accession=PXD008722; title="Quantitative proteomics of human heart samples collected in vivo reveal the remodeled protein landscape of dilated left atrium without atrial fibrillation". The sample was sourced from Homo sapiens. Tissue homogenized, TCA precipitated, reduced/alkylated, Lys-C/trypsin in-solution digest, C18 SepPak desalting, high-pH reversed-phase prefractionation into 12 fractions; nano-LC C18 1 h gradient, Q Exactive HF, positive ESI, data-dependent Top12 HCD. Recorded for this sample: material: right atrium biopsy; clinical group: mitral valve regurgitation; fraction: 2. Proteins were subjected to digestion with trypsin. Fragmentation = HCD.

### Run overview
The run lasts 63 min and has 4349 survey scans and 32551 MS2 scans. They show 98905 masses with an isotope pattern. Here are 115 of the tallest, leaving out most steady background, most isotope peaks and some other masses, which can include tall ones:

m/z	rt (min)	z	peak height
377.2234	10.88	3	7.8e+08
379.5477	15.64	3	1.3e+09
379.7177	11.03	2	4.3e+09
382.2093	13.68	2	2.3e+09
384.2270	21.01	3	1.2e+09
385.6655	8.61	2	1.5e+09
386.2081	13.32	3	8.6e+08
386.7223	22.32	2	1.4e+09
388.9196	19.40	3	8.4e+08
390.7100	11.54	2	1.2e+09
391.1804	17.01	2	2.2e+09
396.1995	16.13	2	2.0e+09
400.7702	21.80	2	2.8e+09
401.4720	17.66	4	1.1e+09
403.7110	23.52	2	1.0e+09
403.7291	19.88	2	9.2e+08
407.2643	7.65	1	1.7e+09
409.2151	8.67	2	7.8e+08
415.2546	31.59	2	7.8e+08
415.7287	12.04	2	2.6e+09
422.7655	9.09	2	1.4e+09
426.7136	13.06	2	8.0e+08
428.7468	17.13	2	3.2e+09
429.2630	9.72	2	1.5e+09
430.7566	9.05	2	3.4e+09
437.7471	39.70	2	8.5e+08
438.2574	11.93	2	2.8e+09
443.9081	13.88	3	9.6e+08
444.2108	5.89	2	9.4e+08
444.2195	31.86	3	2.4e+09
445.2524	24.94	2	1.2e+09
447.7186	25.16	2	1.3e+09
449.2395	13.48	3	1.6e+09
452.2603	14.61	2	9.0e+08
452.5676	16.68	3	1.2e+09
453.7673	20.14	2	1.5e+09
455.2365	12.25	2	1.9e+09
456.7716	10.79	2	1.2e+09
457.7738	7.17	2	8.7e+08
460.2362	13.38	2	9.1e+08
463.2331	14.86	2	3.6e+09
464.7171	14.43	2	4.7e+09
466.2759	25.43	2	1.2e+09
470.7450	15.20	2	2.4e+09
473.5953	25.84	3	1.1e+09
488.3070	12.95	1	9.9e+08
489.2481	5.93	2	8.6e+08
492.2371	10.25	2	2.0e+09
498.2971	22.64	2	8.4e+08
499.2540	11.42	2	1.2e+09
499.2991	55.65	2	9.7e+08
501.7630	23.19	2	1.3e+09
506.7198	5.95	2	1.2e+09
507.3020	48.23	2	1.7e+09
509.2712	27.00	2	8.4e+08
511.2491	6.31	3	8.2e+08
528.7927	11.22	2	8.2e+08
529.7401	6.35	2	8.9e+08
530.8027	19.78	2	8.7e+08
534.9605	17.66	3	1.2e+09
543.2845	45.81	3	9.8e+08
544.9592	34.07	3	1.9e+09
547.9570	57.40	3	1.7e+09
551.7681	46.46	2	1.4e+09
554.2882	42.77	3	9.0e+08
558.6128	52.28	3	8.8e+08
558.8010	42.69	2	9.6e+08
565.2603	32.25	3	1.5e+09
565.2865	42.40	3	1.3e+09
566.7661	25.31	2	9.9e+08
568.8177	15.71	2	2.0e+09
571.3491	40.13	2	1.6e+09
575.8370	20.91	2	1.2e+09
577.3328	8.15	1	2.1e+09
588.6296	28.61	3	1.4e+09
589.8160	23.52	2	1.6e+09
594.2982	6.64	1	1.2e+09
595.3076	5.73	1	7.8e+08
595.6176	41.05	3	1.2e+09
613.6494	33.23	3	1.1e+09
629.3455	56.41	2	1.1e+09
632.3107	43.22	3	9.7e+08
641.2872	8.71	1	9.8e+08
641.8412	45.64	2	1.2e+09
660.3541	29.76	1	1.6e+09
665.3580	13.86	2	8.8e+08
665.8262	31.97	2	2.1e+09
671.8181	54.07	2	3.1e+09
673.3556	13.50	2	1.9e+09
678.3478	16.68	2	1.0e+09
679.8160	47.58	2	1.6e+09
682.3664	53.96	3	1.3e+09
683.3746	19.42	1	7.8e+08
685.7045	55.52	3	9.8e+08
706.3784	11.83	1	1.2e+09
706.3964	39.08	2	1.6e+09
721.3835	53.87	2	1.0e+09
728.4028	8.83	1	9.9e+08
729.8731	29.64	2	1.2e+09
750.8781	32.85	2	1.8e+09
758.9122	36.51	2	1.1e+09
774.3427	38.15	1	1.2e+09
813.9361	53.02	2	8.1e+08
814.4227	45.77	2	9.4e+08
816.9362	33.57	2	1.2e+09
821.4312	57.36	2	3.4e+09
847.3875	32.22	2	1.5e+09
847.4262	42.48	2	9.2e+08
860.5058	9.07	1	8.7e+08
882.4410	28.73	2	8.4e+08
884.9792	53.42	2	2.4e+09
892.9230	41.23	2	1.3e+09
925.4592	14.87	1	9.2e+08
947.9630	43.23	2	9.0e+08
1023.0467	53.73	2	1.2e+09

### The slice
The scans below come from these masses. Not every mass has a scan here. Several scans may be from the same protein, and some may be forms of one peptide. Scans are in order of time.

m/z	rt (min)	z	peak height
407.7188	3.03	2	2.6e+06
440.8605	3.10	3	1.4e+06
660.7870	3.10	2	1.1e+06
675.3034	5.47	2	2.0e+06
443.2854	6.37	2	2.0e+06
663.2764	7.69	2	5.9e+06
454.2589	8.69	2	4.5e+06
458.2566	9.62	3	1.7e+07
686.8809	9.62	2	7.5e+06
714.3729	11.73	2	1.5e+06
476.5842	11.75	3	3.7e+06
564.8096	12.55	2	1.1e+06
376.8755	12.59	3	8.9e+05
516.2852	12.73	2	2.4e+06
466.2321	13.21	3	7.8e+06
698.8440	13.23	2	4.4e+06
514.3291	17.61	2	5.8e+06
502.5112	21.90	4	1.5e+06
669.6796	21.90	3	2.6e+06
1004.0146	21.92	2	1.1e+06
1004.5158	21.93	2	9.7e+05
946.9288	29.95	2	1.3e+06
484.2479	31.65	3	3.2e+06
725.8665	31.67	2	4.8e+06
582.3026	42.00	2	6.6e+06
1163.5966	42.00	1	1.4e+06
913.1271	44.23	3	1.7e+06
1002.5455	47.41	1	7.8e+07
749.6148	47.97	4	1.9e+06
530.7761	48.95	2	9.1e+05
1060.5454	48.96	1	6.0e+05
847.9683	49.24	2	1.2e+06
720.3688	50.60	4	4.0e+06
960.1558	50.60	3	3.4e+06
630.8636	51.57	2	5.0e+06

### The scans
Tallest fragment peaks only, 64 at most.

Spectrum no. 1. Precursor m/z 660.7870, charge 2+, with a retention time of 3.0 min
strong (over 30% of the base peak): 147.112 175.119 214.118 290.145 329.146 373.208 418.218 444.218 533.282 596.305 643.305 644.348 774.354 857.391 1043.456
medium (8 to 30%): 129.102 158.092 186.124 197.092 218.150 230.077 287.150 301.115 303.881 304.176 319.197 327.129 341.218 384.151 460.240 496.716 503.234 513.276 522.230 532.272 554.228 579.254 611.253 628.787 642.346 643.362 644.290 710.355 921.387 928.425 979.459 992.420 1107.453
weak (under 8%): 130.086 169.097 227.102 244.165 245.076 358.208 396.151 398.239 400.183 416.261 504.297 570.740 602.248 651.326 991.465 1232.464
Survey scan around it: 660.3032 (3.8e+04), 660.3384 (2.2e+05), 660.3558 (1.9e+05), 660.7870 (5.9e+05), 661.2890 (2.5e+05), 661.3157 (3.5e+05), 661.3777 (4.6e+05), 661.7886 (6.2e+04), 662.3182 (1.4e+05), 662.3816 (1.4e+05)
Candidate sequences: {"VNDAM[+15.9949]NM[+15.9949]GHTAK": 0.99}
Protein: Ubiquinone biosynthesis protein COQ9, mitochondrial (COQ9, O75208)
Explained peaks:
| m/z | ion |
|---|---|
| 129.102 | y(1)-H2O |
| 130.086 | y(1)-NH3 |
| 147.112 | y(1) |
| 186.124 | a(2) |
| 197.092 | b(2)-NH3 |
| 214.118 | b(2) |
| 218.150 | y(2) |
| 301.115 | internal-NDA |
| 319.197 | y(3) |
| 329.146 | b(3) |
| 400.183 | b(4) |
| 496.716 | y(9)(2+) |
| 513.276 | y(5) |
| 522.230 | y(10)-CH4SO(2+) |
| 554.228 | y(10)(2+) |
| 579.254 | y(11)-CH4SO(2+) |
| 602.248 | y(11)-H2O(2+) |
| 611.253 | y(11)(2+) |
| 628.787 | p-CH4SO(2+) |
| 710.355 | y(7)-CH4SO |
| 774.354 | y(7) |
| 857.391 | y(8)-CH4SO |
| 921.387 | y(8) |
| 928.425 | y(9)-CH4SO |
| 992.420 | y(9) |
| 1043.456 | y(10)-CH4SO |
| 1107.453 | y(10) |

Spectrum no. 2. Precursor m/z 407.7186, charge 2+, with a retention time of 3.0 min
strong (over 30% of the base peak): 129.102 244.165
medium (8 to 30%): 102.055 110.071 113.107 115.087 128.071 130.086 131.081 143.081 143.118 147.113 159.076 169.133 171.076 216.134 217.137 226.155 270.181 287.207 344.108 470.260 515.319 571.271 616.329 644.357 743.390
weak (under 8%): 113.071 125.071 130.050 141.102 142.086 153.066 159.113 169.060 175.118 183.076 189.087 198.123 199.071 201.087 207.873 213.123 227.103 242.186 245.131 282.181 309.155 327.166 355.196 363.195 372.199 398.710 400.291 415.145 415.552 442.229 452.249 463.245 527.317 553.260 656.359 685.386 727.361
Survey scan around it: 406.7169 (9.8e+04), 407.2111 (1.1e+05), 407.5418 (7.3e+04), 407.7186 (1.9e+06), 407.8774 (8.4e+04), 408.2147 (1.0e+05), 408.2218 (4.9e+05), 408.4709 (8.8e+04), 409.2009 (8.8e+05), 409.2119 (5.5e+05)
Candidate sequences: {"[+42.0106]-SSKPEPK": 0.99}
Protein: Solute carrier family 41 member 1 (SLC41A1, Q8IVJ1)
Explained peaks:
| m/z | ion |
|---|---|
| 102.055 | a(1) |
| 129.102 | y(1)-H2O |
| 130.050 | b(1) |
| 130.086 | y(1)-NH3 |
| 147.113 | y(1) |
| 189.087 | a(2) |
| 199.071 | b(2)-H2O |
| 226.155 | y(2)-H2O |
| 244.165 | y(2) |
| 327.166 | b(3)-H2O |
| 355.196 | y(3)-H2O |
| 398.710 | p-H2O(2+) |
| 442.229 | b(4) |
| 452.249 | y(4)-H2O |
| 470.260 | y(4) |
| 553.260 | b(5)-H2O |
| 571.271 | b(5) |
| 685.386 | y(6) |

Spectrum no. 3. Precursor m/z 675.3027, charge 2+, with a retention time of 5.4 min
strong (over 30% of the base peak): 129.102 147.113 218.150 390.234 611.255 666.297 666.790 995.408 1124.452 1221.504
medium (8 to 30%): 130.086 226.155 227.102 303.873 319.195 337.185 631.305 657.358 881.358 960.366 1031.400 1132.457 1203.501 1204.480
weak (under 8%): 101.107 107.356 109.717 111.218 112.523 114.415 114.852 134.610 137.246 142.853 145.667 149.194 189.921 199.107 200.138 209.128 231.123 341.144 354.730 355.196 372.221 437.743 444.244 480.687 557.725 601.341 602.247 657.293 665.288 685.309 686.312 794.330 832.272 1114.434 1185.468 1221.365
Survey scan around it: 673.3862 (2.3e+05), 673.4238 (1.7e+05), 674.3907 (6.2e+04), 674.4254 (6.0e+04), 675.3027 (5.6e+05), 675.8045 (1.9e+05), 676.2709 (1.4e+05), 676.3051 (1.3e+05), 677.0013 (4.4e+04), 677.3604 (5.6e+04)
Candidate sequences: {"KPENSEC[+57.0215]DATAK": 0.99}
Protein: Sortilin (SORT1, Q99523)
Explained peaks:
| m/z | ion |
|---|---|
| 101.107 | a(1) |
| 129.102 | y(1)-H2O |
| 130.086 | y(1)-NH3 |
| 147.113 | y(1) |
| 199.107 | internal-PE-CO |
| 200.138 | y(2)-H2O |
| 209.128 | b(2)-NH3 |
| 218.150 | y(2) |
| 226.155 | b(2) |
| 227.102 | internal-PE |
| 319.195 | y(3) |
| 337.185 | b(3)-H2O |
| 341.144 | internal-PEN |
| 355.196 | b(3) |
| 372.221 | y(4)-H2O |
| 390.234 | y(4) |
| 480.687 | b(8)(2+) |
| 557.725 | b(10)-H2O(2+) |
| 602.247 | b(11)(2+) |
| 611.255 | y(11)(2+) |
| 665.288 | y(6) |
| 666.297 | p-H2O(2+) |
| 666.790 | p-NH3(2+) |
| 685.309 | b(6) |
| 794.330 | y(7) |
| 881.358 | y(8) |
| 960.366 | b(8) |
| 995.408 | y(9) |
| 1031.400 | b(9) |
| 1114.434 | b(10)-H2O |
| 1124.452 | y(10) |
| 1132.457 | b(10) |
| 1185.468 | b(11)-H2O |
| 1203.501 | b(11) |
| 1204.480 | y(11)-NH3 |
| 1221.504 | y(11) |

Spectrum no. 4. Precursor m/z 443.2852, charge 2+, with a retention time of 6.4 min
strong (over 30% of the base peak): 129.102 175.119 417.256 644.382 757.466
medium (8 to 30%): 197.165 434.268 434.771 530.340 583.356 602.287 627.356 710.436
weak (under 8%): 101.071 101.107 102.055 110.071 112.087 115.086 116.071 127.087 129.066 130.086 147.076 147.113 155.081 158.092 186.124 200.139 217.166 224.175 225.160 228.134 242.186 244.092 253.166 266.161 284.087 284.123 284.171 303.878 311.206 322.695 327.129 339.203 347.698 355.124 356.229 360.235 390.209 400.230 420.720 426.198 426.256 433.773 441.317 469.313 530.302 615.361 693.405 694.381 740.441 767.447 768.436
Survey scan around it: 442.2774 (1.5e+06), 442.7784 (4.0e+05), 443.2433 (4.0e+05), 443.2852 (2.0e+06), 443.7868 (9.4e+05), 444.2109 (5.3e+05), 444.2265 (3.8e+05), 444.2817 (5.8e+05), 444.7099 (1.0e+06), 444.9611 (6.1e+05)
Candidate sequences: {"KLNIGGKR": 0.99}
Protein: Ras-related protein Rab-21 (RAB21, Q9UL25)
Explained peaks:
| m/z | ion |
|---|---|
| 101.107 | a(1) |
| 112.087 | imm R-NH3 |
| 158.092 | y(1)-NH3 |
| 175.119 | y(1) |
| 186.124 | internal-GK |
| 200.139 | internal-LN-CO |
| 224.175 | b(2)-H2O |
| 225.160 | b(2)-NH3 |
| 228.134 | internal-LN |
| 242.186 | b(2) |
| 322.695 | y(6)(2+) |
| 339.203 | b(3)-NH3 |
| 356.229 | b(3) |
| 360.235 | y(3) |
| 400.230 | y(4)-NH3 |
| 417.256 | y(4) |
| 434.771 | p-NH3(2+) |
| 441.317 | a(4) |
| 469.313 | b(4) |
| 530.340 | y(5) |
| 583.356 | b(6) |
| 627.356 | y(6)-NH3 |
| 644.382 | y(6) |
| 740.441 | y(7)-NH3 |
| 757.466 | y(7) |

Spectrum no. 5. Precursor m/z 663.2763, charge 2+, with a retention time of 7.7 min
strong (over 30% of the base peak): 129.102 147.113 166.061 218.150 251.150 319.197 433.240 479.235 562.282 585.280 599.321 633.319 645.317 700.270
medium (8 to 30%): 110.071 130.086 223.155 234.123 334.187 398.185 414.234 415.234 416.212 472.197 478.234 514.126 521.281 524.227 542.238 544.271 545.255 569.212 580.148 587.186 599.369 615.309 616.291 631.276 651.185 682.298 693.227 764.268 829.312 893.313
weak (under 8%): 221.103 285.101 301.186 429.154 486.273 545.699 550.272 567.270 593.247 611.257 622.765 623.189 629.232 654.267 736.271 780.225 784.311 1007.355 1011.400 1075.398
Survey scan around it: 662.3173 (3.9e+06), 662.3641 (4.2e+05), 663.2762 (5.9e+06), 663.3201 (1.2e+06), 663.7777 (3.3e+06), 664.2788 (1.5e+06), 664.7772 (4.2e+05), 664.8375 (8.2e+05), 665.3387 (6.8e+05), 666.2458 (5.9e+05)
Candidate sequences: {"IHM[+15.9949]GSC[+47.9847]AENTAK": 0.90}
Protein: Acetyl-CoA acetyltransferase, mitochondrial (ACAT1, P24752)
Explained peaks:
| m/z | ion |
|---|---|
| 110.071 | imm H |
| 129.102 | y(1)-H2O |
| 130.086 | y(1)-NH3 |
| 147.113 | y(1) |
| 218.150 | y(2) |
| 223.155 | a(2) |
| 251.150 | b(2) |
| 285.101 | internal-HM[+15.9949] |
| 301.186 | y(3)-H2O |
| 319.197 | y(3) |
| 334.187 | b(3)-CH4SO |
| 398.185 | b(3) |
| 416.212 | y(4)-NH3 |
| 429.154 | internal-HM[+15.9949]GS |
| 433.240 | y(4) |
| 524.227 | b(5)-H2O |
| 542.238 | b(5) |
| 544.271 | y(5)-H2O |
| 545.255 | y(5)-NH3 |
| 545.699 | b(10)-H2O(2+) |
| 562.282 | y(5) |
| 615.309 | y(6)-H2O |
| 616.291 | y(6)-NH3 |
| 629.232 | b(6)-CH4SO |
| 631.276 | p-CH4SO(2+) |
| 633.319 | y(6) |
| 654.267 | p-H2O(2+) |
| 693.227 | b(6) |
| 700.270 | b(7)-CH4SO |
| 736.271 | a(7) |
| 764.268 | b(7) |
| 784.311 | y(7) |
| 829.312 | b(8)-CH4SO |
| 893.313 | b(8) |
| 1007.355 | b(9) |
| 1011.400 | y(10)-CH4SO |
| 1075.398 | y(10) |

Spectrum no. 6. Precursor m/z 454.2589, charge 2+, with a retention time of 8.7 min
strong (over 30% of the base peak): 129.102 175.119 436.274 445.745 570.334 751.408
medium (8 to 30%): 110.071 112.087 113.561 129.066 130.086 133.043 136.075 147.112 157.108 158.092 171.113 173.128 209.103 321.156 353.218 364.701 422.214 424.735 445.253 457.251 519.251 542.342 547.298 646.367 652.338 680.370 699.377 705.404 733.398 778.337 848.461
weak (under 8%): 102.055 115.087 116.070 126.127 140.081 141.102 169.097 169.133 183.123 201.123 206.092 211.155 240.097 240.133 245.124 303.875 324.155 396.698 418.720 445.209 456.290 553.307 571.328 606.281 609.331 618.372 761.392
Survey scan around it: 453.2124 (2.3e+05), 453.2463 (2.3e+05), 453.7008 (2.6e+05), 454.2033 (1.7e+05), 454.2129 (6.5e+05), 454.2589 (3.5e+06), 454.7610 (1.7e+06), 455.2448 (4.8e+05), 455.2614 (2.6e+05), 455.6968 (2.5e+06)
Candidate sequences: {"RAASAIYR": 0.99}
Protein: a variant or close relative of RNA-binding protein Raly (RALY, Q9UKM9)
Explained peaks:
| m/z | ion |
|---|---|
| 112.087 | imm R-NH3 |
| 136.075 | imm Y |
| 157.108 | y(1)-H2O |
| 158.092 | y(1)-NH3 |
| 175.119 | y(1) |
| 321.156 | y(2)-NH3 |
| 445.253 | p-H2O(2+) |
| 445.745 | p-NH3(2+) |
| 457.251 | b(5) |
| 542.342 | a(6) |
| 553.307 | b(6)-NH3 |
| 570.334 | b(6) |
| 609.331 | y(5) |
| 680.370 | y(6) |
| 705.404 | a(7) |
| 733.398 | b(7) |
| 751.408 | y(7) |

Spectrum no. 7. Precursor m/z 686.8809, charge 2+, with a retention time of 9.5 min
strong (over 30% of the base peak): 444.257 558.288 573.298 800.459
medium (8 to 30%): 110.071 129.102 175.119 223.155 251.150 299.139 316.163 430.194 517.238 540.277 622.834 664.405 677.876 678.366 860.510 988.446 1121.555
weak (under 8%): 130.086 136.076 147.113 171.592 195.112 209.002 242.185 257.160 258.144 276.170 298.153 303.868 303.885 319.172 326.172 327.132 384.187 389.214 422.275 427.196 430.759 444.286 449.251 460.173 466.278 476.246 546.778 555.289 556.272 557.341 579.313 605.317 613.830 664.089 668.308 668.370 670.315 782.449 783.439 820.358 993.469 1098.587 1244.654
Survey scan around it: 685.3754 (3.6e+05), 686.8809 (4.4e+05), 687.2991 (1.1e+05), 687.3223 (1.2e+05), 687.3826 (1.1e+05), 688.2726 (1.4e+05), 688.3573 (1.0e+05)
Candidate sequences: {"RSSIIKDPSNQK": 0.99}
Protein: Inactive phospholipase C-like protein 1 (PLCL1, Q15111)
Explained peaks:
| m/z | ion |
|---|---|
| 129.102 | y(1)-H2O |
| 130.086 | y(1)-NH3 |
| 147.113 | y(1) |
| 257.160 | y(2)-H2O |
| 258.144 | y(2)-NH3 |
| 389.214 | y(3) |
| 427.196 | internal-PSNQ |
| 444.257 | b(4) |
| 476.246 | y(4) |
| 555.289 | y(5)-H2O |
| 556.272 | y(5)-NH3 |
| 557.341 | b(5) |
| 573.298 | y(5) |
| 605.317 | b(11)-NH3(2+) |
| 613.830 | b(11)(2+) |
| 670.315 | y(6)-H2O |
| 677.876 | p-H2O(2+) |
| 678.366 | p-NH3(2+) |
| 782.449 | b(7)-H2O |
| 783.439 | b(7)-NH3 |
| 800.459 | b(7) |
| 1098.587 | b(10) |

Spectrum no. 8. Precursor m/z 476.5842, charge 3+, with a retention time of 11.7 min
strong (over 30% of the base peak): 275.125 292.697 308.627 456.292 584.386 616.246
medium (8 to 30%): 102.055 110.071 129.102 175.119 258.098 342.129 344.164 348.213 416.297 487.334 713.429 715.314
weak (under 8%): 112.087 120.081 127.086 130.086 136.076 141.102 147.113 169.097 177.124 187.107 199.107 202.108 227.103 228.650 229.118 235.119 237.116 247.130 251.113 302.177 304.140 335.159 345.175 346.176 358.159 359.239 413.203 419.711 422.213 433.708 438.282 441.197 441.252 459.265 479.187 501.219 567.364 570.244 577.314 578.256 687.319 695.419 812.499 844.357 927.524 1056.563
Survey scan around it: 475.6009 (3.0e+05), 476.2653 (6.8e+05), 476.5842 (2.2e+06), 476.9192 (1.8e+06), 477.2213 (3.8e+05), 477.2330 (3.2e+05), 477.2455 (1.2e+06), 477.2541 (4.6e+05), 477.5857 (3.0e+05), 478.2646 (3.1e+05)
Candidate sequences: {"HHPEDVEPALRK": 0.99}
Protein: Aldo-keto reductase family 1 member A1 (AKR1A1, P14550)
Explained peaks:
| m/z | ion |
|---|---|
| 102.055 | imm E |
| 110.071 | imm H |
| 112.087 | imm R-NH3 |
| 129.102 | y(1)-H2O |
| 130.086 | y(1)-NH3 |
| 141.102 | internal-PA-CO |
| 147.113 | y(1) |
| 169.097 | internal-PA |
| 199.107 | internal-PE-CO |
| 227.103 | internal-PE |
| 229.118 | internal-VE |
| 235.119 | internal-HP |
| 247.130 | a(2) |
| 251.113 | b(4)(2+) |
| 275.125 | b(2) |
| 292.697 | y(5)(2+) |
| 308.627 | b(5)(2+) |
| 342.129 | internal-PED |
| 348.213 | y(6)-H2O(2+) |
| 358.159 | b(6)(2+) |
| 416.297 | y(3) |
| 438.282 | internal-PALR |
| 441.197 | internal-PEDV |
| 479.187 | internal-HPED |
| 487.334 | y(4) |
| 501.219 | b(4) |
| 567.364 | y(5)-NH3 |
| 577.314 | y(10)(2+) |
| 584.386 | y(5) |
| 616.246 | b(5) |
| 687.319 | a(6) |
| 695.419 | y(6)-H2O |
| 713.429 | y(6) |
| 715.314 | b(6) |
| 812.499 | y(7) |
| 844.357 | b(7) |
| 927.524 | y(8) |
| 1056.563 | y(9) |

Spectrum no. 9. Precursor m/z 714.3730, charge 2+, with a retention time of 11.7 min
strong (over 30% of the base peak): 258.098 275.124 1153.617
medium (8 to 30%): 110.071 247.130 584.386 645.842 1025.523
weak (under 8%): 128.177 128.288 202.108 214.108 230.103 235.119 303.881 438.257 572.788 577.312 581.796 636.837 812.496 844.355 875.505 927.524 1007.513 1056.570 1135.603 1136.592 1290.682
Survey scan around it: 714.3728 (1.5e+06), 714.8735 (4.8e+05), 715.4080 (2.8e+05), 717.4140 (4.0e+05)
The same neutral mass as scan 8, at another charge and at about the same time. The peaks in common include scan 8's b(2), b(7), y(5), y(7), y(8), y(9) and y(10)(2+).
Candidate sequences: {"HHPEDVEPALRK": 0.99}
Protein: Aldo-keto reductase family 1 member A1 (AKR1A1, P14550)
Explained peaks:
| m/z | ion |
|---|---|
| 110.071 | imm H |
| 235.119 | internal-HP |
| 247.130 | a(2) |
| 275.124 | b(2) |
| 577.312 | y(10)(2+) |
| 584.386 | y(5) |
| 636.837 | y(11)-H2O(2+) |
| 645.842 | y(11)(2+) |
| 812.496 | y(7) |
| 844.355 | b(7) |
| 927.524 | y(8) |
| 1056.570 | y(9) |
| 1135.603 | y(10)-H2O |
| 1136.592 | y(10)-NH3 |
| 1153.617 | y(10) |
| 1290.682 | y(11) |

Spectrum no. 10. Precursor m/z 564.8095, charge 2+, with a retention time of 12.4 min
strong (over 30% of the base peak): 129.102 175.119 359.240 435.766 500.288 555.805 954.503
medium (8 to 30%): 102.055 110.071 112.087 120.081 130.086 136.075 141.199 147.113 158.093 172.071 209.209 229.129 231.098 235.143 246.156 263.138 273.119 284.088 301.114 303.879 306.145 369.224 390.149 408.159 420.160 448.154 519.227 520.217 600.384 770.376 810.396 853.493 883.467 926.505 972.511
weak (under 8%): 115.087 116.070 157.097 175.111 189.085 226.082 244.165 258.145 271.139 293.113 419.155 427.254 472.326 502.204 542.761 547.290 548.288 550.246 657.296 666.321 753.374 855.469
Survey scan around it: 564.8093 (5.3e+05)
Candidate sequences: {"EENRQILAR": 0.99}
Protein: cAMP-dependent protein kinase type I-beta regulatory subunit (PRKAR1B, P31321)
Explained peaks:
| m/z | ion |
|---|---|
| 102.055 | a(1) |
| 112.087 | imm R-NH3 |
| 158.093 | y(1)-NH3 |
| 175.119 | y(1) |
| 229.129 | y(2)-NH3 |
| 231.098 | a(2) |
| 246.156 | y(2) |
| 359.240 | y(3) |
| 427.254 | y(7)-NH3(2+) |
| 435.766 | y(7)(2+) |
| 472.326 | y(4) |
| 500.288 | y(8)(2+) |
| 555.805 | p-H2O(2+) |
| 600.384 | y(5) |
| 657.296 | b(5) |
| 770.376 | b(6) |
| 853.493 | y(7)-NH3 |
| 855.469 | a(7) |
| 883.467 | b(7) |
| 926.505 | a(8) |
| 954.503 | b(8) |

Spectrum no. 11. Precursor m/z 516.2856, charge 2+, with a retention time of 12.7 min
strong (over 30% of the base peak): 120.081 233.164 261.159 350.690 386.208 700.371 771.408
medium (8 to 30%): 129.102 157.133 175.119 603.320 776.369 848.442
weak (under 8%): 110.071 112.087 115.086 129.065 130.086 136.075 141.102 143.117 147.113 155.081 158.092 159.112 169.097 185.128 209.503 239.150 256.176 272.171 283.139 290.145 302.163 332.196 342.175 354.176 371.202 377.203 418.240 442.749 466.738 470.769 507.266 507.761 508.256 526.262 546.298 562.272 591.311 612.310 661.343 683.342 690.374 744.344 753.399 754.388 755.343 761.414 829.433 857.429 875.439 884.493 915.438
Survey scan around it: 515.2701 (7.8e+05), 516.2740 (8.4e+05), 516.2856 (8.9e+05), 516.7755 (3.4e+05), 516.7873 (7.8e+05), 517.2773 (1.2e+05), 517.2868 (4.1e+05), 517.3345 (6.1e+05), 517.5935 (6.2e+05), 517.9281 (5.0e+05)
Candidate sequences: {"FIAPGQKDR": 0.99}
Protein: Asparaginyl-tRNA synthetase (NARS2, Q96I59)
Explained peaks:
| m/z | ion |
|---|---|
| 112.087 | imm R-NH3 |
| 120.081 | imm F |
| 141.102 | internal-AP-CO |
| 155.081 | internal-PG |
| 157.133 | internal-IA-CO |
| 158.092 | y(1)-NH3 |
| 169.097 | internal-AP |
| 175.119 | y(1) |
| 185.128 | internal-IA |
| 233.164 | a(2) |
| 261.159 | b(2) |
| 283.139 | internal-PGQ |
| 290.145 | y(2) |
| 302.163 | y(5)(2+) |
| 332.196 | b(3) |
| 342.175 | y(6)-NH3(2+) |
| 350.690 | y(6)(2+) |
| 354.176 | internal-APGQ |
| 377.203 | y(7)-H2O(2+) |
| 386.208 | y(7)(2+) |
| 418.240 | y(3) |
| 442.749 | y(8)(2+) |
| 526.262 | internal-PGQKD |
| 546.298 | y(4) |
| 603.320 | y(5) |
| 683.342 | y(6)-NH3 |
| 700.371 | y(6) |
| 753.399 | y(7)-H2O |
| 754.388 | y(7)-NH3 |
| 771.408 | y(7) |
| 884.493 | y(8) |

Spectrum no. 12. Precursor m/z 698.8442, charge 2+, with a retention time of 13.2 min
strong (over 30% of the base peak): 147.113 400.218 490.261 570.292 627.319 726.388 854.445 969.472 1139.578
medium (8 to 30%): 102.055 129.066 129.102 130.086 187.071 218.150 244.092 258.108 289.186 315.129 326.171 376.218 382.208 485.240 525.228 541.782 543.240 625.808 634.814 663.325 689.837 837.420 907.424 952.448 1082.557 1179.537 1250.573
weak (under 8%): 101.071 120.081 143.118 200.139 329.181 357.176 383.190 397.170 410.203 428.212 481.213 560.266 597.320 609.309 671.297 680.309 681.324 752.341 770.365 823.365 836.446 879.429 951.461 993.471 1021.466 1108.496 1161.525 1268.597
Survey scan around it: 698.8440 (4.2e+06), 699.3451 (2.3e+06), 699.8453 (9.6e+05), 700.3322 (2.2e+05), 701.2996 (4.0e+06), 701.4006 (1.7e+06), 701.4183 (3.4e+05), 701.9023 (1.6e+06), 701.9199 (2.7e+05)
Candidate sequences: {"AGEGLDQVHNSAAK": 0.99}
Protein: Carotenoid-cleaving dioxygenase, mitochondrial (BCO2, Q9BYV7)
Explained peaks:
| m/z | ion |
|---|---|
| 101.071 | a(2) |
| 102.055 | imm E |
| 129.066 | b(2) |
| 129.102 | y(1)-H2O |
| 130.086 | y(1)-NH3 |
| 147.113 | y(1) |
| 187.071 | internal-GE |
| 200.139 | y(2)-H2O |
| 218.150 | y(2) |
| 244.092 | internal-DQ |
| 258.108 | b(3) |
| 289.186 | y(3) |
| 315.129 | b(4) |
| 357.176 | internal-LDQ |
| 376.218 | y(4) |
| 400.218 | a(5) |
| 410.203 | b(5)-H2O |
| 428.212 | b(5) |
| 485.240 | y(9)(2+) |
| 490.261 | y(5) |
| 525.228 | b(6)-H2O |
| 541.782 | y(10)(2+) |
| 543.240 | b(6) |
| 570.292 | y(11)(2+) |
| 609.309 | y(6)-H2O |
| 625.808 | y(12)-H2O(2+) |
| 627.319 | y(6) |
| 634.814 | y(12)(2+) |
| 663.325 | y(13)(2+) |
| 671.297 | b(7) |
| 689.837 | p-H2O(2+) |
| 726.388 | y(7) |
| 770.365 | b(8) |
| 837.420 | y(8)-NH3 |
| 854.445 | y(8) |
| 879.429 | a(9) |
| 907.424 | b(9) |
| 951.461 | y(9)-H2O |
| 952.448 | y(9)-NH3 |
| 969.472 | y(9) |
| 993.471 | a(10) |
| 1021.466 | b(10) |
| 1082.557 | y(10) |
| 1108.496 | b(11) |
| 1139.578 | y(11) |
| 1161.525 | b(12)-H2O |
| 1179.537 | b(12) |
| 1250.573 | b(13) |

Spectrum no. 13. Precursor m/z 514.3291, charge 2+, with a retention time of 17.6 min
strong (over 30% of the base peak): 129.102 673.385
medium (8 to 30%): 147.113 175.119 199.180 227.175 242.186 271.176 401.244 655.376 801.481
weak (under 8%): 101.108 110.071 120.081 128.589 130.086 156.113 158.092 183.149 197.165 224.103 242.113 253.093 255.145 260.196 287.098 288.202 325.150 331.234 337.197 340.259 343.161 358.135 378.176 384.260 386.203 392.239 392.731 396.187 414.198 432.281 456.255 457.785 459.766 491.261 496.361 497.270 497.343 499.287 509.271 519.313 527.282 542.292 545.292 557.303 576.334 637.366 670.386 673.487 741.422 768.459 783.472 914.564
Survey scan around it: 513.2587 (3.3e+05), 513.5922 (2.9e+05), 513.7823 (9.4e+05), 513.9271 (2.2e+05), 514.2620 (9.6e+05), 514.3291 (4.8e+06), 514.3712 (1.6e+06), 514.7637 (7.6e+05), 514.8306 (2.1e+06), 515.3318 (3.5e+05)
Candidate sequences: {"ILKPGSTALK": 0.99}
Protein: CAP-Gly domain-containing linker protein 1 (CLIP1, P30622)
Explained peaks:
| m/z | ion |
|---|---|
| 101.108 | imm K |
| 129.102 | y(1)-H2O |
| 130.086 | y(1)-NH3 |
| 147.113 | y(1) |
| 199.180 | a(2) |
| 224.103 | internal-PGS-H2O |
| 227.175 | b(2) |
| 242.113 | internal-PGS |
| 242.186 | y(2)-H2O |
| 260.196 | y(2) |
| 331.234 | y(3) |
| 337.197 | y(7)(2+) |
| 343.161 | internal-PGST |
| 392.239 | y(8)-H2O(2+) |
| 392.731 | y(8)-NH3(2+) |
| 401.244 | y(8)(2+) |
| 414.198 | internal-PGSTA |
| 432.281 | y(4) |
| 457.785 | y(9)(2+) |
| 519.313 | y(5) |
| 527.282 | internal-PGSTAL |
| 576.334 | y(6) |
| 655.376 | y(7)-H2O |
| 673.385 | y(7) |
| 768.459 | b(8) |
| 783.472 | y(8)-H2O |
| 801.481 | y(8) |
| 914.564 | y(9) |
Likely co-fragmented peptide: DGNALTPSPR/2 at m/z 514.26, with y(1) 175.119, b(3) 287.098, b(4) 358.135, y(4) 456.255, y(5) 557.303, y(6) 670.386, y(7) 741.422

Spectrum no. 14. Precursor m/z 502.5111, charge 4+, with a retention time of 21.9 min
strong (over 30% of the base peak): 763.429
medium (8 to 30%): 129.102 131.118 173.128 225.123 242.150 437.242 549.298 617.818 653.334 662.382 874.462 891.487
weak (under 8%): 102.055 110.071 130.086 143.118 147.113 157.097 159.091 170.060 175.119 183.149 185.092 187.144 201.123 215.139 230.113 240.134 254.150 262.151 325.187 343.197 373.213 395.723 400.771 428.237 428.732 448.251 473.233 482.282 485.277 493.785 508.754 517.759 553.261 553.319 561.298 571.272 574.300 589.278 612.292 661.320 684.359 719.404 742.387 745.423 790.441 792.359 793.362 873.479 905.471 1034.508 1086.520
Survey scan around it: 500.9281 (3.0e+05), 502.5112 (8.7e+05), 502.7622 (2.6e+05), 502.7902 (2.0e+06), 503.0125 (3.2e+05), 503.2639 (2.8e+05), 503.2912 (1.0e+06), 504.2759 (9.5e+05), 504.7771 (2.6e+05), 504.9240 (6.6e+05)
Candidate sequences: {"EKTETLASLEDTKQTNAK": 0.99}
Protein: CAP-Gly domain-containing linker protein 1 (CLIP1, P30622)
Explained peaks:
| m/z | ion |
|---|---|
| 102.055 | a(1) |
| 129.102 | y(1)-H2O |
| 130.086 | y(1)-NH3 |
| 147.113 | y(1) |
| 201.123 | y(2)-NH3 |
| 240.134 | b(2)-H2O |
| 395.723 | y(7)(2+) |
| 508.754 | y(9)-H2O(2+) |
| 517.759 | y(9)(2+) |
| 561.298 | y(5) |
| 571.272 | b(5)-H2O |
| 574.300 | y(10)(2+) |
| 589.278 | b(5) |
| 617.818 | y(11)(2+) |
| 653.334 | y(12)(2+) |
| 684.359 | b(6)-H2O |
| 790.441 | y(7) |
| 905.471 | y(8) |
| 1034.508 | y(9) |
Likely co-fragmented peptide: IQTLTSSVR/2 at m/z 502.79, with y(1) 175.119, b(2) 242.150, b(3) 343.197, y(4) 448.251, y(5) 549.298, y(6) 662.382, y(7) 763.429, y(8) 891.487

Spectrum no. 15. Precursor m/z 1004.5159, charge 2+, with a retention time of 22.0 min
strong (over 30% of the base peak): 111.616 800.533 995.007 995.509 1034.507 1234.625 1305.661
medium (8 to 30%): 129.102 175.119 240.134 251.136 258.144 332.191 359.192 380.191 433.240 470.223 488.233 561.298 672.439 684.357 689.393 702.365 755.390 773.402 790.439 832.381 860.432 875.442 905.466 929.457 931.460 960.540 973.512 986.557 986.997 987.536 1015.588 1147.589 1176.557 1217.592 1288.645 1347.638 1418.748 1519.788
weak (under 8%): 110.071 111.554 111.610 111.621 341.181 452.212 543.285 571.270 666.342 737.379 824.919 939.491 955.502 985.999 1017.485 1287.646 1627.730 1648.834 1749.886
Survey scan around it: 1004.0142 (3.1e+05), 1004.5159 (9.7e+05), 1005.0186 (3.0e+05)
Candidate sequences: {"EKTETLASLEDTKQTNAK selected as M+1": 0.99}
Protein: CAP-Gly domain-containing linker protein 1 (CLIP1, P30622)
Explained peaks:
| m/z | ion |
|---|---|
| 129.102 | y(1)-H2O |
| 240.134 | b(2)-H2O |
| 258.144 | b(2) |
| 332.191 | y(3) |
| 341.181 | b(3)-H2O |
| 359.192 | b(3) |
| 433.240 | y(4) |
| 470.223 | b(4)-H2O |
| 488.233 | b(4) |
| 543.285 | y(5)-H2O |
| 561.298 | y(5) |
| 571.270 | b(5)-H2O |
| 684.357 | b(6)-H2O |
| 689.393 | y(6) |
| 702.365 | b(6) |
| 755.390 | b(7)-H2O |
| 773.402 | b(7) |
| 790.439 | y(7) |
| 824.919 | y(15)(2+) |
| 860.432 | b(8) |
| 875.442 | y(16)(2+) |
| 905.466 | y(8) |
| 939.491 | y(17)(2+) |
| 955.502 | b(9)-H2O |
| 973.512 | b(9) |
| 995.007 | p-H2O(2+) |
| 995.509 | p-H2O(2+) M+1 |
| 1017.485 | y(9)-NH3 |
| 1034.507 | y(9) |
| 1147.589 | y(10) |
| 1217.592 | b(11) |
| 1234.625 | y(11) |
| 1287.646 | y(12)-H2O |
| 1288.645 | y(12)-NH3 |
| 1305.661 | y(12) |
| 1418.748 | y(13) |
| 1519.788 | y(14) |
| 1648.834 | y(15) |
| 1749.886 | y(16) |

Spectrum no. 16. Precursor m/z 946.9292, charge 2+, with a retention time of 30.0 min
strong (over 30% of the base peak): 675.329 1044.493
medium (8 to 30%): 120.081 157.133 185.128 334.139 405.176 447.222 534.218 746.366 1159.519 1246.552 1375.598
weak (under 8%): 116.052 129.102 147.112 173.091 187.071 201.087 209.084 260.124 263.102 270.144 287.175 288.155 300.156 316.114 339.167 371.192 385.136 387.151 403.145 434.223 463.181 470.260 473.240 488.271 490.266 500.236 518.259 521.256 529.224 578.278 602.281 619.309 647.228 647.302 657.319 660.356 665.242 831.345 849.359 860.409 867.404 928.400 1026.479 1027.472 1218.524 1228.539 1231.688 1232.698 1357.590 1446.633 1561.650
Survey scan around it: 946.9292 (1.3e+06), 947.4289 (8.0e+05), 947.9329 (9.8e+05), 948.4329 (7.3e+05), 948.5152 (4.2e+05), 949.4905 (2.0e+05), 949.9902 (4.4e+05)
Candidate sequences: {"IAFDAESDPSNAPGSGTEK": 0.99}
Protein: Engulfment and cell motility protein 2 (ELMO2, Q96JJ3)
Explained peaks:
| m/z | ion |
|---|---|
| 120.081 | imm F |
| 129.102 | y(1)-H2O |
| 147.112 | y(1) |
| 157.133 | a(2) |
| 173.091 | internal-AE-CO |
| 185.128 | b(2) |
| 187.071 | internal-DA |
| 201.087 | internal-AE |
| 263.102 | internal-FD |
| 316.114 | internal-DAE |
| 334.139 | internal-AFD |
| 387.151 | internal-SDPS |
| 403.145 | internal-DAES |
| 405.176 | internal-AFDA |
| 434.223 | y(4) |
| 447.222 | b(4) |
| 463.181 | internal-FDAE |
| 490.266 | a(5) |
| 518.259 | b(5) |
| 521.256 | y(5) |
| 529.224 | internal-PGSGTE |
| 578.278 | y(6) |
| 619.309 | a(6) |
| 647.302 | b(6) |
| 657.319 | y(7)-H2O |
| 675.329 | y(7) |
| 746.366 | y(8) |
| 831.345 | b(8)-H2O |
| 849.359 | b(8) |
| 860.409 | y(9) |
| 928.400 | b(9)-H2O |
| 1026.479 | y(11)-H2O |
| 1027.472 | y(11)-NH3 |
| 1044.493 | y(11) |
| 1159.519 | y(12) |
| 1218.524 | b(12) |
| 1228.539 | y(13)-H2O |
| 1246.552 | y(13) |
| 1357.590 | y(14)-H2O |
| 1375.598 | y(14) |
| 1446.633 | y(15) |
| 1561.650 | y(16) |

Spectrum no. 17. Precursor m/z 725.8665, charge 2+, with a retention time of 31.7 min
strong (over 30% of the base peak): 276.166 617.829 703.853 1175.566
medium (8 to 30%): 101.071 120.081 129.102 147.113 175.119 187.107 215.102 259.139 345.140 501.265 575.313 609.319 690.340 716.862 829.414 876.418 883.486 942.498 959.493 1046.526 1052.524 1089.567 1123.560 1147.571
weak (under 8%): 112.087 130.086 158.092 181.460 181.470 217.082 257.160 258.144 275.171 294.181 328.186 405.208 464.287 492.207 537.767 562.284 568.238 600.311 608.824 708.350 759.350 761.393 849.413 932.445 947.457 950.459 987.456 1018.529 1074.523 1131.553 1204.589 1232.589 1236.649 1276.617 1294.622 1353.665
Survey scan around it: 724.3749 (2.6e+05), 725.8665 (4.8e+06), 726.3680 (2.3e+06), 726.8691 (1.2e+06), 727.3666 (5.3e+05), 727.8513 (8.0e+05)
Candidate sequences: {"TDQFLRDAVETR": 0.99}
Protein: Ubiquinone biosynthesis protein COQ9, mitochondrial (COQ9, O75208)
Explained peaks:
| m/z | ion |
|---|---|
| 101.071 | imm Q |
| 112.087 | imm R-NH3 |
| 120.081 | imm F |
| 158.092 | y(1)-NH3 |
| 175.119 | y(1) |
| 217.082 | b(2) |
| 259.139 | y(2)-NH3 |
| 276.166 | y(2) |
| 345.140 | b(3) |
| 405.208 | y(3) |
| 492.207 | b(4) |
| 575.313 | y(5) |
| 608.824 | y(10)-H2O(2+) |
| 609.319 | y(10)-NH3(2+) |
| 617.829 | y(10)(2+) |
| 690.340 | y(6) |
| 716.862 | p-H2O(2+) |
| 761.393 | b(6) |
| 829.414 | y(7)-NH3 |
| 876.418 | b(7) |
| 942.498 | y(8)-NH3 |
| 947.457 | b(8) |
| 1018.529 | a(9) |
| 1046.526 | b(9) |
| 1089.567 | y(9)-NH3 |
| 1147.571 | a(10) |
| 1175.566 | b(10) |
| 1276.617 | b(11) |

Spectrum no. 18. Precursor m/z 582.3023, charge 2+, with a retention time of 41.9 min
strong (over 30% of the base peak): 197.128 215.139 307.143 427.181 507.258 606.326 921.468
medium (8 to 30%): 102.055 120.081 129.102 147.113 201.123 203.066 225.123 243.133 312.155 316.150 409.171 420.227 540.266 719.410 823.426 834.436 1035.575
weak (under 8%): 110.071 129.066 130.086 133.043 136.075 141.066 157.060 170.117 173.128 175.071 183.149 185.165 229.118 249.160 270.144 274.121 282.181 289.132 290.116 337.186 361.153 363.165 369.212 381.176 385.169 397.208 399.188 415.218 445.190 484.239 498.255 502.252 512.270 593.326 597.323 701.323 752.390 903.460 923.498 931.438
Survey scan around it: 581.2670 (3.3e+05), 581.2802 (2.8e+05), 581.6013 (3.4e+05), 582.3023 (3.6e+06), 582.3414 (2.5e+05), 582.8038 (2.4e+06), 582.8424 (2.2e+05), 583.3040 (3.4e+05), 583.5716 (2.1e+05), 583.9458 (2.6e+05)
Candidate sequences: {"ELSDLVSIC[+57.0215]K": 0.99}
Protein: Inactive phospholipase C-like protein 1 (PLCL1, Q15111)
Explained peaks:
| m/z | ion |
|---|---|
| 102.055 | a(1) |
| 129.102 | y(1)-H2O |
| 130.086 | y(1)-NH3 |
| 133.043 | imm C(cam) |
| 147.113 | y(1) |
| 173.128 | internal-LS-CO |
| 175.071 | internal-SD-CO |
| 201.123 | internal-LS |
| 203.066 | internal-SD |
| 215.139 | a(2) |
| 225.123 | b(2)-H2O |
| 229.118 | internal-DL |
| 243.133 | b(2) |
| 274.121 | internal-IC[+57.0215] |
| 289.132 | y(2)-H2O |
| 290.116 | y(2)-NH3 |
| 307.143 | y(2) |
| 312.155 | b(3)-H2O |
| 316.150 | internal-LSD |
| 361.153 | internal-SIC[+57.0215] |
| 415.218 | internal-SDLV |
| 420.227 | y(3) |
| 427.181 | b(4)-H2O |
| 445.190 | b(4) |
| 507.258 | y(4) |
| 540.266 | b(5)-H2O |
| 606.326 | y(5) |
| 719.410 | y(6) |
| 834.436 | y(7) |
| 903.460 | y(8)-H2O |
| 921.468 | y(8) |

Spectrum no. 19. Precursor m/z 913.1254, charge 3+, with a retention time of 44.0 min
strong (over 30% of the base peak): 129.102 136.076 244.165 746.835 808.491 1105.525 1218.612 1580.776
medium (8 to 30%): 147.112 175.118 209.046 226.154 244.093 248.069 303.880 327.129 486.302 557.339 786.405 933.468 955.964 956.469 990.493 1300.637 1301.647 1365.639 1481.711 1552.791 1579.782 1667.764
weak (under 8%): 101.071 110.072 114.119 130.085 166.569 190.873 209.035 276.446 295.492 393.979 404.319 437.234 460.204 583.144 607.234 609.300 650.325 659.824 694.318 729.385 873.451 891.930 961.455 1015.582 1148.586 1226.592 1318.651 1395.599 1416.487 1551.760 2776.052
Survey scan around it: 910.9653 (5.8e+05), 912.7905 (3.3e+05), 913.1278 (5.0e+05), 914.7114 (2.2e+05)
Candidate sequences: unidentified

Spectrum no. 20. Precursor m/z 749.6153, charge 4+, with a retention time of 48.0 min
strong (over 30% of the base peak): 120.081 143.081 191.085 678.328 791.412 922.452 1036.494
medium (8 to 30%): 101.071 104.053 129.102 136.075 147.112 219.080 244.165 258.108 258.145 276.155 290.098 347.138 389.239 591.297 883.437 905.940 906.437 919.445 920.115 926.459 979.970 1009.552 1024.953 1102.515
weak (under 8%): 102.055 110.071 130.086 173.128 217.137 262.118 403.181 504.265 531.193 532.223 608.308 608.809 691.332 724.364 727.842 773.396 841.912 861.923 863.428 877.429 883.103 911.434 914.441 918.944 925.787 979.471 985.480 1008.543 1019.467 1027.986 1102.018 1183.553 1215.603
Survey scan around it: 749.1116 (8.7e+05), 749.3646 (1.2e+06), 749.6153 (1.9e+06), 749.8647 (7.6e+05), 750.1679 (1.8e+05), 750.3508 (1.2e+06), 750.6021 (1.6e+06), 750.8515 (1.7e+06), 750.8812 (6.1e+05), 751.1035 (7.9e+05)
Candidate sequences: {"SMQETVNKLHQKEEQFNMLSSDLEK selected as M+2": 0.99}
Protein: CAP-Gly domain-containing linker protein 1 (CLIP1, P30622)
Explained peaks:
| m/z | ion |
|---|---|
| 101.071 | imm Q |
| 102.055 | imm E |
| 104.053 | imm M |
| 110.071 | imm H |
| 120.081 | imm F |
| 129.102 | y(1)-H2O |
| 130.086 | y(1)-NH3 |
| 147.112 | y(1) |
| 191.085 | a(2) |
| 219.080 | b(2) |
| 258.108 | internal-QE |
| 258.145 | y(2)-H2O |
| 262.118 | internal-FN |
| 276.155 | y(2) |
| 290.098 | internal-SSD |
| 347.138 | b(3) |
| 389.239 | y(3) |
| 403.181 | internal-LSSD |
| 504.265 | y(4) |
| 591.297 | y(5) |
| 678.328 | y(6) |
| 691.332 | b(17)(3+) |
| 791.412 | y(7) |
| 841.912 | b(14)(2+) |
| 883.103 | y(22)(3+) |
| 883.437 | y(22)(3+) M+1 |
| 905.940 | b(15)(2+) |
| 906.437 | b(15)(2+) M+1 |
| 922.452 | y(8) |
| 925.787 | y(23)(3+) |
| 979.471 | b(16)(2+) |
| 979.970 | b(16)(2+) M+1 |
| 1019.467 | y(9)-NH3 |
| 1027.986 | b(17)-NH3(2+) |
| 1036.494 | y(9) |
| 1102.018 | b(18)(2+) |
| 1102.515 | b(18)(2+) M+1 |
| 1183.553 | y(10) |

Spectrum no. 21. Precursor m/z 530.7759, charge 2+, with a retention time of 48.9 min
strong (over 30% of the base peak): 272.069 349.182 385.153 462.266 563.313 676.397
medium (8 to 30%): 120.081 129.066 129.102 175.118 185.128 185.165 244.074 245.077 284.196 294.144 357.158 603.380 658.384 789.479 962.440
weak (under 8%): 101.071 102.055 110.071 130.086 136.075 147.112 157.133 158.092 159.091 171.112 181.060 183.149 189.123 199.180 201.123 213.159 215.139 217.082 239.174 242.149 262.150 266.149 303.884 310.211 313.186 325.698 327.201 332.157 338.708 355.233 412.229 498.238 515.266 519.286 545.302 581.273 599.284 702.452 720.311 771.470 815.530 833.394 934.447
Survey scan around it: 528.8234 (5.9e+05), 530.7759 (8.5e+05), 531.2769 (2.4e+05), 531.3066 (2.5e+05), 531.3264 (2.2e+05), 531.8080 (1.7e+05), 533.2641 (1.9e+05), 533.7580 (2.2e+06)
Candidate sequences: {"[-17.0265]-QC[+57.0215]LLTLSSR": 0.99}
Protein: Inactive phospholipase C-like protein 1 (PLCL1, Q15111)
Explained peaks:
| m/z | ion |
|---|---|
| 101.071 | imm Q |
| 158.092 | y(1)-NH3 |
| 175.118 | y(1) |
| 201.123 | internal-LS |
| 215.139 | internal-LT |
| 244.074 | a(2) |
| 262.150 | y(2) |
| 272.069 | b(2) |
| 332.157 | y(3)-NH3 |
| 349.182 | y(3) |
| 357.158 | a(3) |
| 385.153 | b(3) |
| 462.266 | y(4) |
| 498.238 | b(4) |
| 545.302 | y(5)-H2O |
| 563.313 | y(5) |
| 581.273 | b(5)-H2O |
| 599.284 | b(5) |
| 658.384 | y(6)-H2O |
| 676.397 | y(6) |
| 771.470 | y(7)-H2O |
| 789.479 | y(7) |

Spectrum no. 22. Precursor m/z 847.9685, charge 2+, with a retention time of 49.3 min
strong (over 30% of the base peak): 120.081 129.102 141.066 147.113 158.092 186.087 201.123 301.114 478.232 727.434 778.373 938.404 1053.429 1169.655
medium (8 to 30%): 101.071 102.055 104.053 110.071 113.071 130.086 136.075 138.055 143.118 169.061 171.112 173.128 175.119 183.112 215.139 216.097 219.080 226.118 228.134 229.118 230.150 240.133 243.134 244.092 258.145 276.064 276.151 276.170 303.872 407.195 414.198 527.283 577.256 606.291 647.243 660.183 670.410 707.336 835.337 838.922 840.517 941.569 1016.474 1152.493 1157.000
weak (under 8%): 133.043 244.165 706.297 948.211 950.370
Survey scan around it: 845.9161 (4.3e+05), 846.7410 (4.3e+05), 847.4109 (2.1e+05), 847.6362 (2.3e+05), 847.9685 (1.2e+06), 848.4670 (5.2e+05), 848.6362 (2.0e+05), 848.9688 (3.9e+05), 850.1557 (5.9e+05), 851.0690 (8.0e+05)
Candidate sequences: no peptide assigned

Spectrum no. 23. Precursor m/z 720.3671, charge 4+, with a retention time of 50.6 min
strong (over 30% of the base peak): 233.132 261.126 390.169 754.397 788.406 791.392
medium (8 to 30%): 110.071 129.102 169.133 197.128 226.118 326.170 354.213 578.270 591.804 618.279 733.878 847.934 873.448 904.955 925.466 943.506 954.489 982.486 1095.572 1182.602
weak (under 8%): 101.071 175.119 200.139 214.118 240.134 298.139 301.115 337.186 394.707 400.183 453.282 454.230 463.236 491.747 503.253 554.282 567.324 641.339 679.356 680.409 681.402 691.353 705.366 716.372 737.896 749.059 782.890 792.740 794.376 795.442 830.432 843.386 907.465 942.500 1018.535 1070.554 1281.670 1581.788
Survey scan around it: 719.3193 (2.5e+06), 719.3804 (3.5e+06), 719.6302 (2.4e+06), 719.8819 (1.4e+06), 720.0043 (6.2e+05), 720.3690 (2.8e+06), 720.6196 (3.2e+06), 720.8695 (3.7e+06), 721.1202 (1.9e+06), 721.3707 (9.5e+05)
Candidate sequences: {"M[+15.9949]LEIDPQKVNIN[+0.9840]GGAVSLGHPIGMSGAR": 0.99}
Protein: Acetyl-CoA acetyltransferase, mitochondrial (ACAT1, P24752)
Explained peaks:
| m/z | ion |
|---|---|
| 101.071 | imm Q |
| 110.071 | imm H |
| 175.119 | y(1) |
| 197.128 | b(2)-CH4SO |
| 214.118 | internal-VN |
| 226.118 | internal-PQ |
| 233.132 | a(2) |
| 261.126 | b(2) |
| 301.115 | internal-N[+0.9840]GGA |
| 326.170 | b(3)-CH4SO |
| 354.213 | internal-PQK |
| 390.169 | b(3) |
| 394.707 | y(8)(2+) |
| 400.183 | internal-NIN[+0.9840]G |
| 453.282 | internal-PQKV |
| 454.230 | y(9)-H2O(2+) |
| 463.236 | y(9)(2+) |
| 491.747 | y(10)(2+) |
| 503.253 | b(4) |
| 554.282 | b(5)-CH4SO |
| 567.324 | internal-PQKVN |
| 578.270 | y(6) |
| 591.804 | y(12)(2+) |
| 618.279 | b(5) |
| 641.339 | y(13)(2+) |
| 679.356 | y(21)(3+) |
| 680.409 | internal-PQKVNI |
| 691.353 | y(7) |
| 705.366 | y(15)(2+) |
| 733.878 | y(16)(2+) |
| 754.397 | y(23)(3+) |
| 788.406 | y(8) |
| 791.392 | y(17)(2+) |
| 792.740 | y(24)(3+) |
| 843.386 | b(7) |
| 847.934 | y(18)(2+) |
| 873.448 | y(26)(3+) |
| 904.955 | y(19)(2+) |
| 925.466 | y(9) |
| 954.489 | y(20)(2+) |
| 982.486 | y(10) |
| 1018.535 | y(21)(2+) |
| 1070.554 | b(9) |
| 1095.572 | y(11) |
| 1182.602 | y(12) |
| 1281.670 | y(13) |
| 1581.788 | y(17) |

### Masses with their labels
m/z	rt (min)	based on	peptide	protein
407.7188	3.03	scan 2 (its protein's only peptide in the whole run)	[+42.0106]-SSKPEPK	SLC41A1 (rests on one peptide)
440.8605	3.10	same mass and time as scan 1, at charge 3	VNDAM[+15.9949]NM[+15.9949]GHTAK	COQ9
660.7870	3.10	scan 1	VNDAM[+15.9949]NM[+15.9949]GHTAK	COQ9
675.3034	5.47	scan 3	KPENSEC[+57.0215]DATAK	SORT1
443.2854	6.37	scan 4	KLNIGGKR	RAB21
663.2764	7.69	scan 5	IHM[+15.9949]GSC[+47.9847]AENTAK	ACAT1
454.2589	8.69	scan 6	RAASAIYR	a variant or close relative of RALY
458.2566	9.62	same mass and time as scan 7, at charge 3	RSSIIKDPSNQK	PLCL1
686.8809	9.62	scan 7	RSSIIKDPSNQK	PLCL1
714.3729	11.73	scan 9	HHPEDVEPALRK	AKR1A1
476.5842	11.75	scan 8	HHPEDVEPALRK	AKR1A1
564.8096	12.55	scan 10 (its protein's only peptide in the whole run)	EENRQILAR	PRKAR1B (rests on one peptide)
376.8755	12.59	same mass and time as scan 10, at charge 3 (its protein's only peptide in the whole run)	EENRQILAR	PRKAR1B (rests on one peptide)
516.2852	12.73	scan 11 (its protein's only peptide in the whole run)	FIAPGQKDR	NARS2 (rests on one peptide)
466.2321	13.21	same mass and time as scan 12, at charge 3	AGEGLDQVHNSAAK	BCO2
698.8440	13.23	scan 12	AGEGLDQVHNSAAK	BCO2
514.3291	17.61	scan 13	ILKPGSTALK	CLIP1
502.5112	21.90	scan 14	EKTETLASLEDTKQTNAK	CLIP1
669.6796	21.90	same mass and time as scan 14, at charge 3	EKTETLASLEDTKQTNAK	CLIP1
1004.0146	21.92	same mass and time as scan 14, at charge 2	EKTETLASLEDTKQTNAK	CLIP1
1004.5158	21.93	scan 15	EKTETLASLEDTKQTNAK selected as M+1	CLIP1
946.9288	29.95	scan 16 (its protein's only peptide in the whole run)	IAFDAESDPSNAPGSGTEK	ELMO2 (rests on one peptide)
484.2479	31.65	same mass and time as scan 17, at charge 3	TDQFLRDAVETR	COQ9
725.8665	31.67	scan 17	TDQFLRDAVETR	COQ9
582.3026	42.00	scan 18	ELSDLVSIC[+57.0215]K	PLCL1
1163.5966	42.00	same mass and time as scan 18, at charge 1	ELSDLVSIC[+57.0215]K	PLCL1
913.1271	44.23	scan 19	unknown	-
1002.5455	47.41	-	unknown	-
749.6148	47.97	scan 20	SMQETVNKLHQKEEQFNMLSSDLEK selected as M+2	CLIP1
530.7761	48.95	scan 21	[-17.0265]-QC[+57.0215]LLTLSSR	PLCL1
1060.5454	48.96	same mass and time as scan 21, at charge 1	[-17.0265]-QC[+57.0215]LLTLSSR	PLCL1
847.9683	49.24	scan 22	unknown	-
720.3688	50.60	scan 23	M[+15.9949]LEIDPQKVNIN[+0.9840]GGAVSLGHPIGMSGAR	ACAT1
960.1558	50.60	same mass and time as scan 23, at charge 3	M[+15.9949]LEIDPQKVNIN[+0.9840]GGAVSLGHPIGMSGAR	ACAT1
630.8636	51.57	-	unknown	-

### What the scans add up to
- Scans 1 and 17: 2 peptides of Ubiquinone biosynthesis protein COQ9, mitochondrial (COQ9, O75208). These scans cover residues 178-189 and 277-288 of its 318 residues.
- Scans 5 and 23: 2 peptides of Acetyl-CoA acetyltransferase, mitochondrial (ACAT1, P24752). These scans cover residues 191-202 and 366-393 of its 427 residues.
- Scans 7, 18 and 21: 3 peptides of Inactive phospholipase C-like protein 1 (PLCL1, Q15111). These scans cover residues 75-86, 584-593 and 925-933 of its 1095 residues.
- Scans 13, 14, 15 and 20: 3 peptides of CAP-Gly domain-containing linker protein 1 (CLIP1, P30622). These scans cover residues 15-24, 873-897 and 1101-1118 of its 1438 residues.